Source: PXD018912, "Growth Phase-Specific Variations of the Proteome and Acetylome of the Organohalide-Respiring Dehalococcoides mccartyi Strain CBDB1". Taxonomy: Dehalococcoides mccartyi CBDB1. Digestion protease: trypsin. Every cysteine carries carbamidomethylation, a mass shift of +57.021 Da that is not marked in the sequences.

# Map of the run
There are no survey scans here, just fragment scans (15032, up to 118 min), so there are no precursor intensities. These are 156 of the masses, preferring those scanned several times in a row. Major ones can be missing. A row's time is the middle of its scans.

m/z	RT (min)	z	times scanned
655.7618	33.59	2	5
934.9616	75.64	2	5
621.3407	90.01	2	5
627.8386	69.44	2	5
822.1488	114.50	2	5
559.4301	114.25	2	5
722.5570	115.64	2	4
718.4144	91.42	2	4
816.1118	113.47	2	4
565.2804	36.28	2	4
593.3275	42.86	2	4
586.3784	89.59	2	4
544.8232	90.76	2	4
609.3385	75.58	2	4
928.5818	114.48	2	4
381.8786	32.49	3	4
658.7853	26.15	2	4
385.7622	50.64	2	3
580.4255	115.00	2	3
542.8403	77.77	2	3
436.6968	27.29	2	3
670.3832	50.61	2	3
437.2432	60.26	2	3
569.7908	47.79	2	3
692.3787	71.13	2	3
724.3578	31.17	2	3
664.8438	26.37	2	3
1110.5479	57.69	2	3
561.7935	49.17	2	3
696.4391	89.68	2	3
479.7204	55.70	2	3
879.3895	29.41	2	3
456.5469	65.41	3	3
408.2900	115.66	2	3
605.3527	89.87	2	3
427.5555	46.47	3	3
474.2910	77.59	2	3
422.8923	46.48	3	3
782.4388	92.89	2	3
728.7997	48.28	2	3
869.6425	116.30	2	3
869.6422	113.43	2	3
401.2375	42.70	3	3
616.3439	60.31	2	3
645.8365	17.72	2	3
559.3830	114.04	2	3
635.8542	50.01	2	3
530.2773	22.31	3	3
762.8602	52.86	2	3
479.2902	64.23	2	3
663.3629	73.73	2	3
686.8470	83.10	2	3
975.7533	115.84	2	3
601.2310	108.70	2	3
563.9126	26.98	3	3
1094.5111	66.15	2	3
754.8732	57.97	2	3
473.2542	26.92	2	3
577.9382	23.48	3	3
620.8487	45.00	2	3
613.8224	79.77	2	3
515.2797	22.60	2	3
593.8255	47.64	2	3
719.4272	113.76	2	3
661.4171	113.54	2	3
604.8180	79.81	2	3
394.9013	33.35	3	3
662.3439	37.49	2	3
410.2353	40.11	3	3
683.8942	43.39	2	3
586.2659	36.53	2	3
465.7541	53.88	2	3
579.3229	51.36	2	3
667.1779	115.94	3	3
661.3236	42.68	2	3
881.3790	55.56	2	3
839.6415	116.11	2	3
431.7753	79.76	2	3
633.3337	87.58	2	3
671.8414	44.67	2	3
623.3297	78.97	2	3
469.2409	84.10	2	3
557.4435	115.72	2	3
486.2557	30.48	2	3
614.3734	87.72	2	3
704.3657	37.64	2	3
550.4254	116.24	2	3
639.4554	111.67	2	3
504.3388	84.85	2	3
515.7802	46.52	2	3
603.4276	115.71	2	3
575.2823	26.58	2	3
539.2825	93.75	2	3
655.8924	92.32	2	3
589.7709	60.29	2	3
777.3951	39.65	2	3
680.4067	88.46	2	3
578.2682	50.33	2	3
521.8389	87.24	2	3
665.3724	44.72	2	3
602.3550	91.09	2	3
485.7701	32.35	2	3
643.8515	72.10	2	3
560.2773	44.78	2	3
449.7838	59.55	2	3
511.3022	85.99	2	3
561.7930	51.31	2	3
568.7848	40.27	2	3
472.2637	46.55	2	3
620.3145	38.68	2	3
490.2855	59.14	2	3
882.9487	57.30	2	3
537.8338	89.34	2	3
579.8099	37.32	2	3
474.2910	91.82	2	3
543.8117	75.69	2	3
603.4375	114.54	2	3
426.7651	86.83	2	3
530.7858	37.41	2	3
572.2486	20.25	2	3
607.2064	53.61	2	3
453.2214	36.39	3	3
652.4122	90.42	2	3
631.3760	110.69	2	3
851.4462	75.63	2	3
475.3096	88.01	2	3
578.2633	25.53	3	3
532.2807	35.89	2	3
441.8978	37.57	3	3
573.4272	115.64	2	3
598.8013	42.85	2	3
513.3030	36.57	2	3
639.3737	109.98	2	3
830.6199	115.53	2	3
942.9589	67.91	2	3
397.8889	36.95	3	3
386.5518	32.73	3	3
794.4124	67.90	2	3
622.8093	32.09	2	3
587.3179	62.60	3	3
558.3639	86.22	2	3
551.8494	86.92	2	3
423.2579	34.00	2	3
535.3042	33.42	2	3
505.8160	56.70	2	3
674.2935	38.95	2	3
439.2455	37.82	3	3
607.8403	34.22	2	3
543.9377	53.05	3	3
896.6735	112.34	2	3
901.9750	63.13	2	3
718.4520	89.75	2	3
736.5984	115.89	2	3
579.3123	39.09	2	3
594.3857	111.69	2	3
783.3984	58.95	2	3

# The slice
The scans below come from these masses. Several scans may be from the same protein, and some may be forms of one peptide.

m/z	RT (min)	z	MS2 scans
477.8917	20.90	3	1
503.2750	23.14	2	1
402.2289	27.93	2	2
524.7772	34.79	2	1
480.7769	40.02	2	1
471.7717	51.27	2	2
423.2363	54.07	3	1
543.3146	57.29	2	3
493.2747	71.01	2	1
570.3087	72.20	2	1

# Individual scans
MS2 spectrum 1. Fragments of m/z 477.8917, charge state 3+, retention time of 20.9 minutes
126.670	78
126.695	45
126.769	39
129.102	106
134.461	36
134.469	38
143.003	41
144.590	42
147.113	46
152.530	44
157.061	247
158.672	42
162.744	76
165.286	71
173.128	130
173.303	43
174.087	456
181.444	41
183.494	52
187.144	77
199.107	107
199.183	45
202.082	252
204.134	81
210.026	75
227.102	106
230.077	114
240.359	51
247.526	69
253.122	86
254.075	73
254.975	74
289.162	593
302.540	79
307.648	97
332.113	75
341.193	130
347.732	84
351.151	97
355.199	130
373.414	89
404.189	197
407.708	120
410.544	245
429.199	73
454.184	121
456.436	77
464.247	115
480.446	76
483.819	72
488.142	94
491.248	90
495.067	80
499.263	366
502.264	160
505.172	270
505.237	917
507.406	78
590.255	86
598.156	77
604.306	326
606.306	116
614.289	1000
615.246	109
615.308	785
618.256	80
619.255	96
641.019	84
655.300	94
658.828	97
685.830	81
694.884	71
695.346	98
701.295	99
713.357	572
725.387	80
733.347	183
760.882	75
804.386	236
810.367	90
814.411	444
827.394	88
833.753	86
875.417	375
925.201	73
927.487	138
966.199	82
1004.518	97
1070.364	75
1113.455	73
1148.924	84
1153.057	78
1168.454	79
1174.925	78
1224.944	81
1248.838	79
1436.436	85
Marked peaks: 147.113 is y1 +K, 204.134 is y2 +G, 341.193 is y3 +H, 499.263 is y5 +GT, 614.289 is y6 +D, 307.648 is y6++, 713.357 is y7 +V, 814.411 is y8 +T, 407.708 is y8++, 927.487 is y9 +I, 464.247 is y9++, 230.077 is b2 +ND, 505.172 is b4 +QM[Oxidation], 618.256 is b5 +I, 129.102 is y1-H2O, 695.346 is y7-H2O, 488.142 is b4-NH3, 655.300 is b6-CH4SO, 701.295 is b6-H2O, 202.082 is a2
Proposed peptide: NDQM[Oxidation]ITVDGTHGK (confidence 99%)
Source protein: Phosphoenolpyruvate synthase (ppsA, A0A916KM13)

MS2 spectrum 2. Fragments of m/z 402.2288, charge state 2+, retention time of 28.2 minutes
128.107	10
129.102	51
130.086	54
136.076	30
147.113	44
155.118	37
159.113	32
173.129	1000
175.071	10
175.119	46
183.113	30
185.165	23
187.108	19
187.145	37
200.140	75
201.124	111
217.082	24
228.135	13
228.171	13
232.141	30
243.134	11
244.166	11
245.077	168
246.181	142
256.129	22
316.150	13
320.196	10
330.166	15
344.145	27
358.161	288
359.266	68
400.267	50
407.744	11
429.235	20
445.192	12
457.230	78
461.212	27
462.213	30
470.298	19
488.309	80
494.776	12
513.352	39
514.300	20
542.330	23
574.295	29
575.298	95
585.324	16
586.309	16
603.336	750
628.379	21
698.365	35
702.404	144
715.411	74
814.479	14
Marked peaks: 147.113 is y1 +K, 246.181 is y2 +V, 359.266 is y3 +L, 488.309 is y4 +E, 603.336 is y5 +D, 702.404 is y6 +V, 201.124 is b2 +TV, 316.150 is b3 +D, 445.192 is b4 +E, 129.102 is y1-H2O, 130.086 is y1-NH3, 228.171 is y2-H2O, 470.298 is y4-H2O, 585.324 is y5-H2O, 586.309 is y5-NH3, 183.113 is b2-H2O, 173.129 is a2, 217.082 is int DE-CO, 243.134 is int EL, 245.077 is int DE, 344.145 is int VDE, 358.161 is int DEL, 457.230 is int VDEL
Proposed peptide: TVDELVK (confidence 99%)
Source protein: Phosphoenolpyruvate synthase (ppsA, A0A916KM13)

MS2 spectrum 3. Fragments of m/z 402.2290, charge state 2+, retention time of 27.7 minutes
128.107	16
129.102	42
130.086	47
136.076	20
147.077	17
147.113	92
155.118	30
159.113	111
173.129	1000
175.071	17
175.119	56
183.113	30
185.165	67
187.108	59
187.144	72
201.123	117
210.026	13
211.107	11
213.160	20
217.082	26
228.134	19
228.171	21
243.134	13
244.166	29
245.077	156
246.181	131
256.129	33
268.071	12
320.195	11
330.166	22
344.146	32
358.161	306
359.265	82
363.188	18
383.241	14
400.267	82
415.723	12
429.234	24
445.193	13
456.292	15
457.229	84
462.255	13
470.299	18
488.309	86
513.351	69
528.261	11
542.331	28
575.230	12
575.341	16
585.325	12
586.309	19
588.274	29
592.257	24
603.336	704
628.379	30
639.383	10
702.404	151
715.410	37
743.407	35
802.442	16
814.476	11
The same precursor as scan 2. Recurring here: that scan's b2, b4, y1, y2, y3, y4, y5 and y6.
Marked peaks: 147.113 is y1 +K, 246.181 is y2 +V, 359.265 is y3 +L, 488.309 is y4 +E, 603.336 is y5 +D, 702.404 is y6 +V, 201.123 is b2 +TV, 445.193 is b4 +DE, 129.102 is y1-H2O, 130.086 is y1-NH3, 228.171 is y2-H2O, 470.299 is y4-H2O, 585.325 is y5-H2O, 586.309 is y5-NH3, 183.113 is b2-H2O, 173.129 is a2, 185.165 is int LV-CO, 213.160 is int LV, 217.082 is int DE-CO, 243.134 is int EL, 245.077 is int DE, 344.146 is int VDE, 358.161 is int DEL, 457.229 is int VDEL
Proposed peptide: TVDELVK (confidence 99%)
Source protein: Phosphoenolpyruvate synthase (ppsA, A0A916KM13)

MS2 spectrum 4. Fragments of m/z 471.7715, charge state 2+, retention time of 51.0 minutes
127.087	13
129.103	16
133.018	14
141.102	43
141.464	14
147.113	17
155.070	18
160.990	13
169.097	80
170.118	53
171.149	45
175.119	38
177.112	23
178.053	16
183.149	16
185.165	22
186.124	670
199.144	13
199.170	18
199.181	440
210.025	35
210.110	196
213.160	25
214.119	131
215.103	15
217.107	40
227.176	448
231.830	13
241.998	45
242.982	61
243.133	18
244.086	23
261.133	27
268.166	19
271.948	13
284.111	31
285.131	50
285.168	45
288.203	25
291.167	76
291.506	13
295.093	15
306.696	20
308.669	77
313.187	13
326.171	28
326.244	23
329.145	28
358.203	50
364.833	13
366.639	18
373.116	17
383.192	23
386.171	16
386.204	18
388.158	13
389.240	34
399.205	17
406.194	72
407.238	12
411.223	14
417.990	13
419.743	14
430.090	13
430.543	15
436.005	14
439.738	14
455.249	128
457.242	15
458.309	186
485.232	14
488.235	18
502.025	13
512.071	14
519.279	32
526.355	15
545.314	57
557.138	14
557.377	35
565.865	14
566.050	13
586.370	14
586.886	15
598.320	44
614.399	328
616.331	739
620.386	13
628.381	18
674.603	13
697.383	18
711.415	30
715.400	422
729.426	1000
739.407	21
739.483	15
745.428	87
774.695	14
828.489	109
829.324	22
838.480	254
Marked peaks: 175.119 is y1 +R, 288.203 is y2 +L, 458.309 is y4 +GL, 557.377 is y5 +V, 614.399 is y6 +G, 729.426 is y7 +D, 828.489 is y8 +V, 214.119 is b2 +NV, 329.145 is b3 +D, 386.171 is b4 +G, 485.232 is b5 +V, 711.415 is y7-H2O, 186.124 is a2, 457.242 is a5
Proposed peptide: NVDGVGLLR (confidence 99%)
Source protein: Phosphoenolpyruvate synthase (ppsA, A0A916KM13)
Apparently also in the isolation window: ILVPLDGSK [z=2] - 147.113 is y1, 227.176 is b2, 291.167 is y3, 326.244 is b3, 406.194 is y4, 519.279 is y5, 616.331 is y6, 715.400 is y7

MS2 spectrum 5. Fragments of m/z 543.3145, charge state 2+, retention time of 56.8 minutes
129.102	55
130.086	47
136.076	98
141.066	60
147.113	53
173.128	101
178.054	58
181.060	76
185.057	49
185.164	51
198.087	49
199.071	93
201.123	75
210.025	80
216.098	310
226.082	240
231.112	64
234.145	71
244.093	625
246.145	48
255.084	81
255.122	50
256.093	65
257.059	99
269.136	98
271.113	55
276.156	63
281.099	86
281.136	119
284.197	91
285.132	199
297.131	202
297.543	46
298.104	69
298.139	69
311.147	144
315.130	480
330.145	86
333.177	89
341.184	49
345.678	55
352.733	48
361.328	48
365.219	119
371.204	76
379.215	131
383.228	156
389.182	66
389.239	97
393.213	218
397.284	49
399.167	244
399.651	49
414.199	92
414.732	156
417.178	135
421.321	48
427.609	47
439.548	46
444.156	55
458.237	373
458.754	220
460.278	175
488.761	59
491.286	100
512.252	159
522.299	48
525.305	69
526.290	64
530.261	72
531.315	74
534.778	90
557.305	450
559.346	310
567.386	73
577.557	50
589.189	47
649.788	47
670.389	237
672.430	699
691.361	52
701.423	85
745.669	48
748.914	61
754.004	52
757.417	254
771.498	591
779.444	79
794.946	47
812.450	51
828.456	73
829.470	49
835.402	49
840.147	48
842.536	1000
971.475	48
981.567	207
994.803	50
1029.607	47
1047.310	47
Marked peaks: 147.113 is y1 +K, 276.156 is y2 +E, 389.239 is y3 +L, 460.278 is y4 +A, 559.346 is y5 +V, 672.430 is y6 +L, 771.498 is y7 +V, 842.536 is y8 +A, 244.093 is b2 +NE, 315.130 is b3 +A, 414.199 is b4 +V, 129.102 is y1-H2O, 130.086 is y1-NH3, 226.082 is b2-H2O, 298.104 is b3-NH3, 216.098 is a2, 284.197 is int AVL, 397.284 is int LVAL
Proposed peptide: NEAVLVALEK (confidence 99%)
Source protein: Phosphoenolpyruvate synthase (ppsA, A0A916KM13)

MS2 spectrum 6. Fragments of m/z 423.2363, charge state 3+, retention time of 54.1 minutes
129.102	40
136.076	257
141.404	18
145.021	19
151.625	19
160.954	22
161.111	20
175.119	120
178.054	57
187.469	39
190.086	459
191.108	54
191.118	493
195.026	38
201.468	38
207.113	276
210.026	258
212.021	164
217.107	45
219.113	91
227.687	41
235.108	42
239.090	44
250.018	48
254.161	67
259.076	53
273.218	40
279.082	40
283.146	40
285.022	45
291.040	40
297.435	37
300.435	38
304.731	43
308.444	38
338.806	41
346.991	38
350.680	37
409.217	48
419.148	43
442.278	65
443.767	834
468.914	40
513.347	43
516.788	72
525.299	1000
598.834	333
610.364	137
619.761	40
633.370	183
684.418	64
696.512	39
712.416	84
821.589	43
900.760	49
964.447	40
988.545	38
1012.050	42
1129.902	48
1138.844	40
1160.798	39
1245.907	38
Marked peaks: 175.119 is y1 +R, 633.370 is y5, 443.767 is y7++ +PR, 525.299 is y8++ +Y, 598.834 is y9++ +F, 219.113 is b2 +AF, 516.788 is y8-NH3++, 191.118 is a2, 254.161 is int PR, 712.416 is int PRPVVY, 136.076 is imm Y
Proposed peptide: AFYPRPVVYR (confidence 90%)
Source protein: Phosphoenolpyruvate synthase (ppsA, A0A916KM13)

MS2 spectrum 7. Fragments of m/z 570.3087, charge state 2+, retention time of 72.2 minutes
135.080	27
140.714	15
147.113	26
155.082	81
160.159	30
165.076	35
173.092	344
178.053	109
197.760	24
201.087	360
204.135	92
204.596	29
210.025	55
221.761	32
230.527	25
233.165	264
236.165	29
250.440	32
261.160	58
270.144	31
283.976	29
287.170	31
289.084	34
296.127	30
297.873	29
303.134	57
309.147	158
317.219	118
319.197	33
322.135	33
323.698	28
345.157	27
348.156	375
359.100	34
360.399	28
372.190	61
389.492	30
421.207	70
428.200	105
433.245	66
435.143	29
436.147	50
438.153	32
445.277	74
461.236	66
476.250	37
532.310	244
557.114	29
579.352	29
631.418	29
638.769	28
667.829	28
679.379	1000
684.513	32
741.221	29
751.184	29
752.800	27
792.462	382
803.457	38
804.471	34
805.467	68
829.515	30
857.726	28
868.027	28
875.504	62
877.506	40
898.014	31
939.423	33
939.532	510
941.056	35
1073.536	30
Marked peaks: 147.113 is y1 +K, 204.135 is y2 +G, 317.219 is y3 +I, 445.277 is y4 +Q, 532.310 is y5 +S, 679.379 is y6 +F, 792.462 is y7 +I, 939.532 is y8 +F, 201.087 is b2 +AE, 348.156 is b3 +F, 461.236 is b4 +I, 173.092 is a2, 433.245 is a4, 233.165 is int FI-CO, 261.160 is int FI, 476.250 is int IFSQ
Proposed peptide: AEFIFSQIGK (confidence 99%)
Source protein: Phosphoenolpyruvate synthase (ppsA, A0A916KM13)

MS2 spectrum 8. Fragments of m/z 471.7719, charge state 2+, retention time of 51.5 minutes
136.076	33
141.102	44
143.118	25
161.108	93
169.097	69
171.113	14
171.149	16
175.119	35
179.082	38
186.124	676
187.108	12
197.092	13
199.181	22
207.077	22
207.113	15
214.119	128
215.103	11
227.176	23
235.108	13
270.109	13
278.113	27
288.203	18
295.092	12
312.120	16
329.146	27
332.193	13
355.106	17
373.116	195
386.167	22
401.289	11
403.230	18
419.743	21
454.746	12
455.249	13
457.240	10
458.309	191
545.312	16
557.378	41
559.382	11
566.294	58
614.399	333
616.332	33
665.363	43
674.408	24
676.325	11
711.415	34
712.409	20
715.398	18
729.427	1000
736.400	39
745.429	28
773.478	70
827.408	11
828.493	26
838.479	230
Same precursor as scan 4. Recurring here: scan 4's b4, y1, y2, y4, y5, y6, y7 and y8.
Marked peaks: 175.119 is y1 +R, 288.203 is y2 +L, 401.289 is y3 +L, 458.309 is y4 +G, 557.378 is y5 +V, 614.399 is y6 +G, 729.427 is y7 +D, 828.493 is y8 +V, 214.119 is b2 +NV, 329.146 is b3 +D, 386.167 is b4 +G, 711.415 is y7-H2O, 197.092 is b2-NH3, 312.120 is b3-NH3, 186.124 is a2, 143.118 is int GL-CO, 171.113 is int GL, 187.108 is int VD-CO, 199.181 is int LL-CO, 215.103 is int VD, 227.176 is int LL
Proposed peptide: NVDGVGLLR (confidence 99%)
Source protein: Phosphoenolpyruvate synthase (ppsA, A0A916KM13)

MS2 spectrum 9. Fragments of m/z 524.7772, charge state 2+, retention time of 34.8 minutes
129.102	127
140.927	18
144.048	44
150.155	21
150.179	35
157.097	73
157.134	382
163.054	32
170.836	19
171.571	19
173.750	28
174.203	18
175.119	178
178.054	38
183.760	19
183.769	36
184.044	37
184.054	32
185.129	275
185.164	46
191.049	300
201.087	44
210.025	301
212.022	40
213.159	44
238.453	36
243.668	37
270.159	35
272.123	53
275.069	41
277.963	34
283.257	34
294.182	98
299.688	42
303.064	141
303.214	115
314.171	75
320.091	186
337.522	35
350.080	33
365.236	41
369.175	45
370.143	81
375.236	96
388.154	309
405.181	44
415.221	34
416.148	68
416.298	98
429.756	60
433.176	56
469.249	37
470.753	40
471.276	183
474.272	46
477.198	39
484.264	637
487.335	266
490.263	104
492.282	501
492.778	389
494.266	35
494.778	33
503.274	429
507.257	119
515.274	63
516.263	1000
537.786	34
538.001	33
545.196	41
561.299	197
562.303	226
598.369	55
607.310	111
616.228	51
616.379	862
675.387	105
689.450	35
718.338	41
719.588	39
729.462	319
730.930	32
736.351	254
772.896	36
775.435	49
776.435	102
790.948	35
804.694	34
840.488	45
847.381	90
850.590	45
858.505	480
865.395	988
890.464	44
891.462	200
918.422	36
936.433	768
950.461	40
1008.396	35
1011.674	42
Marked peaks: 175.119 is y1 +R, 303.214 is y2 +K, 416.298 is y3 +I, 487.335 is y4 +A, 616.379 is y5 +E, 729.462 is y6 +I, 365.236 is y6++, 858.505 is y7 +E, 429.756 is y7++, 191.049 is b1 +[Carbamyl]-M[Oxidation], 320.091 is b2 +E, 433.176 is b3 +I, 598.369 is y5-H2O, 299.688 is y5-H2O++, 840.488 is y7-H2O, 369.175 is b3-CH4SO, 163.054 is a1, 405.181 is a3, 492.778 is precursor-CH4SO++, 516.263 is precursor-NH3++, 314.171 is int IEA
Proposed peptide: [Carbamyl]-M[Oxidation]EIEAIKR (confidence 90%)
Source protein: Phosphoenolpyruvate synthase (ppsA, A0A916KM13)

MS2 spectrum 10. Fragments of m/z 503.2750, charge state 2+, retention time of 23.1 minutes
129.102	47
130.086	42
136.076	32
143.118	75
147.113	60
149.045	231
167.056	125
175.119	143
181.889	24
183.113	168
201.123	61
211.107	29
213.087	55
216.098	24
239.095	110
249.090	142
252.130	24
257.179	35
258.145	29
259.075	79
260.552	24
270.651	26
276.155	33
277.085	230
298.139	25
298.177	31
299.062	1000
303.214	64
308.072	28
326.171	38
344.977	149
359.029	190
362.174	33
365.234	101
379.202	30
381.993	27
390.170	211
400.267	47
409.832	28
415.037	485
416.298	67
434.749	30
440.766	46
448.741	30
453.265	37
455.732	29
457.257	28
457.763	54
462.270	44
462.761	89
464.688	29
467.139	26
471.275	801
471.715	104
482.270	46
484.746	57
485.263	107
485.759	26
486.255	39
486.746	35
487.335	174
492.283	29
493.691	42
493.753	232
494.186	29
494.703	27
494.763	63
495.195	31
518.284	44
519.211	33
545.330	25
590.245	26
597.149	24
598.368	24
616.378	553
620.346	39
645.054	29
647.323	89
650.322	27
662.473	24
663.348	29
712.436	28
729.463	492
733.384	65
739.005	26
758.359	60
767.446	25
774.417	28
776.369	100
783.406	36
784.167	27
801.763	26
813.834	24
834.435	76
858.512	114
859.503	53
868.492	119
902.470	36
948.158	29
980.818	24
Compared with scan 9, this peptide measures about 43.00 Da lighter. Recurring here: scan 9's y1, y2, y3, y4, y5, y6, y6++ and y7. Shifted by that mass: that scan's b2 to 277.085, b3 to 390.170.
Marked peaks: 175.119 is y1 +R, 303.214 is y2 +K, 416.298 is y3 +I, 487.335 is y4 +A, 616.378 is y5 +E, 729.463 is y6 +I, 365.234 is y6++, 858.512 is y7 +E, 277.085 is b2 +M[Oxidation]E, 390.170 is b3 +I, 519.211 is b4 +E, 590.245 is b5 +A, 598.368 is y5-H2O, 712.436 is y6-NH3, 213.087 is b2-CH4SO, 259.075 is b2-H2O, 326.171 is b3-CH4SO, 249.090 is a2, 362.174 is a3, 471.275 is precursor-CH4SO++, 494.763 is precursor-NH3++
Proposed peptide: M[Oxidation]EIEAIKR (confidence 99%)
Source protein: Phosphoenolpyruvate synthase (ppsA, A0A916KM13)

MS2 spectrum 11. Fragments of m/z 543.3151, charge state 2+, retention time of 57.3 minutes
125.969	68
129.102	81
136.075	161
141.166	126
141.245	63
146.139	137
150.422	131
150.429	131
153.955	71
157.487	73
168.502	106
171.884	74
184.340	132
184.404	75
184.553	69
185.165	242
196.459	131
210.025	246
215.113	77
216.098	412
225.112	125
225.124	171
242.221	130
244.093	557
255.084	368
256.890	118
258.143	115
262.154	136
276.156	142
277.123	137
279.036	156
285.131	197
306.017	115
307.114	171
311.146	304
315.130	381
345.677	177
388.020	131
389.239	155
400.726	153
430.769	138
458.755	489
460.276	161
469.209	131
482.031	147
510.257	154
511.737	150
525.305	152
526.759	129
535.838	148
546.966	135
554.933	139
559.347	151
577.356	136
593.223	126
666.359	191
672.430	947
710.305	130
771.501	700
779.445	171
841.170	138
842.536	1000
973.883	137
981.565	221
Same precursor as scan 5. Shared peaks include scan 5's b3, y2, y3, y4, y5, y6, y7 and y8.
Marked peaks: 276.156 is y2 +EK, 389.239 is y3 +L, 460.276 is y4 +A, 559.347 is y5 +V, 672.430 is y6 +L, 771.501 is y7 +V, 842.536 is y8 +A, 244.093 is b2 +NE, 315.130 is b3 +A, 129.102 is y1-H2O, 258.143 is y2-H2O, 510.257 is b5-NH3, 216.098 is a2
Proposed peptide: NEAVLVALEK (confidence 99%)
Source protein: Phosphoenolpyruvate synthase (ppsA, A0A916KM13)

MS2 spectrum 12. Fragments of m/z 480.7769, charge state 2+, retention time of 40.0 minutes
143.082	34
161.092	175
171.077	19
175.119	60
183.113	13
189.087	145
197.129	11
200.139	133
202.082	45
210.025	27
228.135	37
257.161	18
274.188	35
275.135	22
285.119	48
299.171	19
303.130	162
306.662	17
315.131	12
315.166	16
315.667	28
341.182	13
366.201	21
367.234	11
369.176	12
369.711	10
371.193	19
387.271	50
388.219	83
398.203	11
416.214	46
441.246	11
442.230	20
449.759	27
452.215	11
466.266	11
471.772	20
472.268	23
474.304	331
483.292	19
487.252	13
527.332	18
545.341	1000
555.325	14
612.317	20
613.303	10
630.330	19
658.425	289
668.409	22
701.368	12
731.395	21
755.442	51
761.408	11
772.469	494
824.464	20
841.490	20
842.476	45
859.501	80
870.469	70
Marked peaks: 175.119 is y1 +R, 274.188 is y2 +V, 387.271 is y3 +I, 474.304 is y4 +S, 545.341 is y5 +A, 658.425 is y6 +I, 772.469 is y7 +N, 859.501 is y8 +S, 189.087 is b2 +TS, 303.130 is b3 +N, 416.214 is b4 +I, 487.252 is b5 +A, 257.161 is y2-NH3, 527.332 is y5-H2O, 755.442 is y7-NH3, 841.490 is y8-H2O, 842.476 is y8-NH3, 171.077 is b2-H2O, 285.119 is b3-H2O, 398.203 is b4-H2O, 161.092 is a2, 275.135 is a3, 388.219 is a4, 471.772 is precursor-H2O++, 472.268 is precursor-NH3++, 200.139 is int NI-CO, 202.082 is int SN, 228.135 is int NI, 315.166 is int SNI
Proposed peptide: TSNIASIVR (confidence 99%)
Source protein: Phosphoenolpyruvate synthase (ppsA, A0A916KM13)
Apparently also in the isolation window: QLGIAM[Oxidation]AQGG [z=2] - 299.171 is b3, 483.292 is b5, 630.330 is b6, 701.368 is b7

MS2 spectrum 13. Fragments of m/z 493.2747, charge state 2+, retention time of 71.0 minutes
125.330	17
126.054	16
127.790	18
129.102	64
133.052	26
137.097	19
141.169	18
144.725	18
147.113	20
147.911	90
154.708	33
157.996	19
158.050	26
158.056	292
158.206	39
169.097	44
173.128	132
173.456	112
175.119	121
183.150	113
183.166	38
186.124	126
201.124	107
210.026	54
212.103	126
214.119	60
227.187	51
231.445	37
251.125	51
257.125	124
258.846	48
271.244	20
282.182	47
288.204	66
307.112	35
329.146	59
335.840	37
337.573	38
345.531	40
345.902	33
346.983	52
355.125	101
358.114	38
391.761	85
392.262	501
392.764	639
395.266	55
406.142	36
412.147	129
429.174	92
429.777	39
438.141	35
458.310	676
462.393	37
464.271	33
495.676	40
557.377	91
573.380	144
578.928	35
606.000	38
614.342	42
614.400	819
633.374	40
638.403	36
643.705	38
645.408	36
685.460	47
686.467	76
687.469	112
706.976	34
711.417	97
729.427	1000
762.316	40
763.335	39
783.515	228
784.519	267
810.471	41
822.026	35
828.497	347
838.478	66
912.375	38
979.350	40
Against scan 8, this peptide measures about 43.01 Da heavier. Shared peaks include scan 8's y1, y2, y4, y5, y6, y7 and y8. Moved by the same mass: scan 8's b2 to 257.125, b4 to 429.174.
Marked peaks: 175.119 is y1 +R, 288.204 is y2 +L, 458.310 is y4 +GL, 557.377 is y5 +V, 614.400 is y6 +G, 729.427 is y7 +D, 828.497 is y8 +V, 158.056 is b1 +[Carbamyl]-N, 257.125 is b2 +V, 429.174 is b4 +DG, 711.417 is y7-H2O, 355.125 is b3-NH3, 412.147 is b4-NH3, 214.119 is int GVG, 329.146 is int DGVG
Proposed peptide: [Carbamyl]-NVDGVGLLR (confidence 85%)
Source protein: Phosphoenolpyruvate synthase (ppsA, A0A916KM13)

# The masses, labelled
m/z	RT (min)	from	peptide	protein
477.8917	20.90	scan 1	NDQM[Oxidation]ITVDGTHGK	ppsA
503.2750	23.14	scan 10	M[Oxidation]EIEAIKR	ppsA
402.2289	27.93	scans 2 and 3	TVDELVK	ppsA
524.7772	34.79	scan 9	[Carbamyl]-M[Oxidation]EIEAIKR	ppsA
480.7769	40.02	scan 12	TSNIASIVR	ppsA
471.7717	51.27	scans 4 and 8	NVDGVGLLR	ppsA
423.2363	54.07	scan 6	AFYPRPVVYR	ppsA
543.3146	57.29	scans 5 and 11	NEAVLVALEK	ppsA
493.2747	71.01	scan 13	[Carbamyl]-NVDGVGLLR	ppsA
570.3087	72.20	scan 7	AEFIFSQIGK	ppsA

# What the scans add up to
- Scans 1, 2, 3, 4, 5, 6, 7, 8, 9, 10, 11, 12 and 13: 8 peptides of Phosphoenolpyruvate synthase (ppsA, A0A916KM13). These scans cover residues 430-442, 454-462, 488-506, 534-543, 587-594, 611-617 and 688-697 of its 758 residues.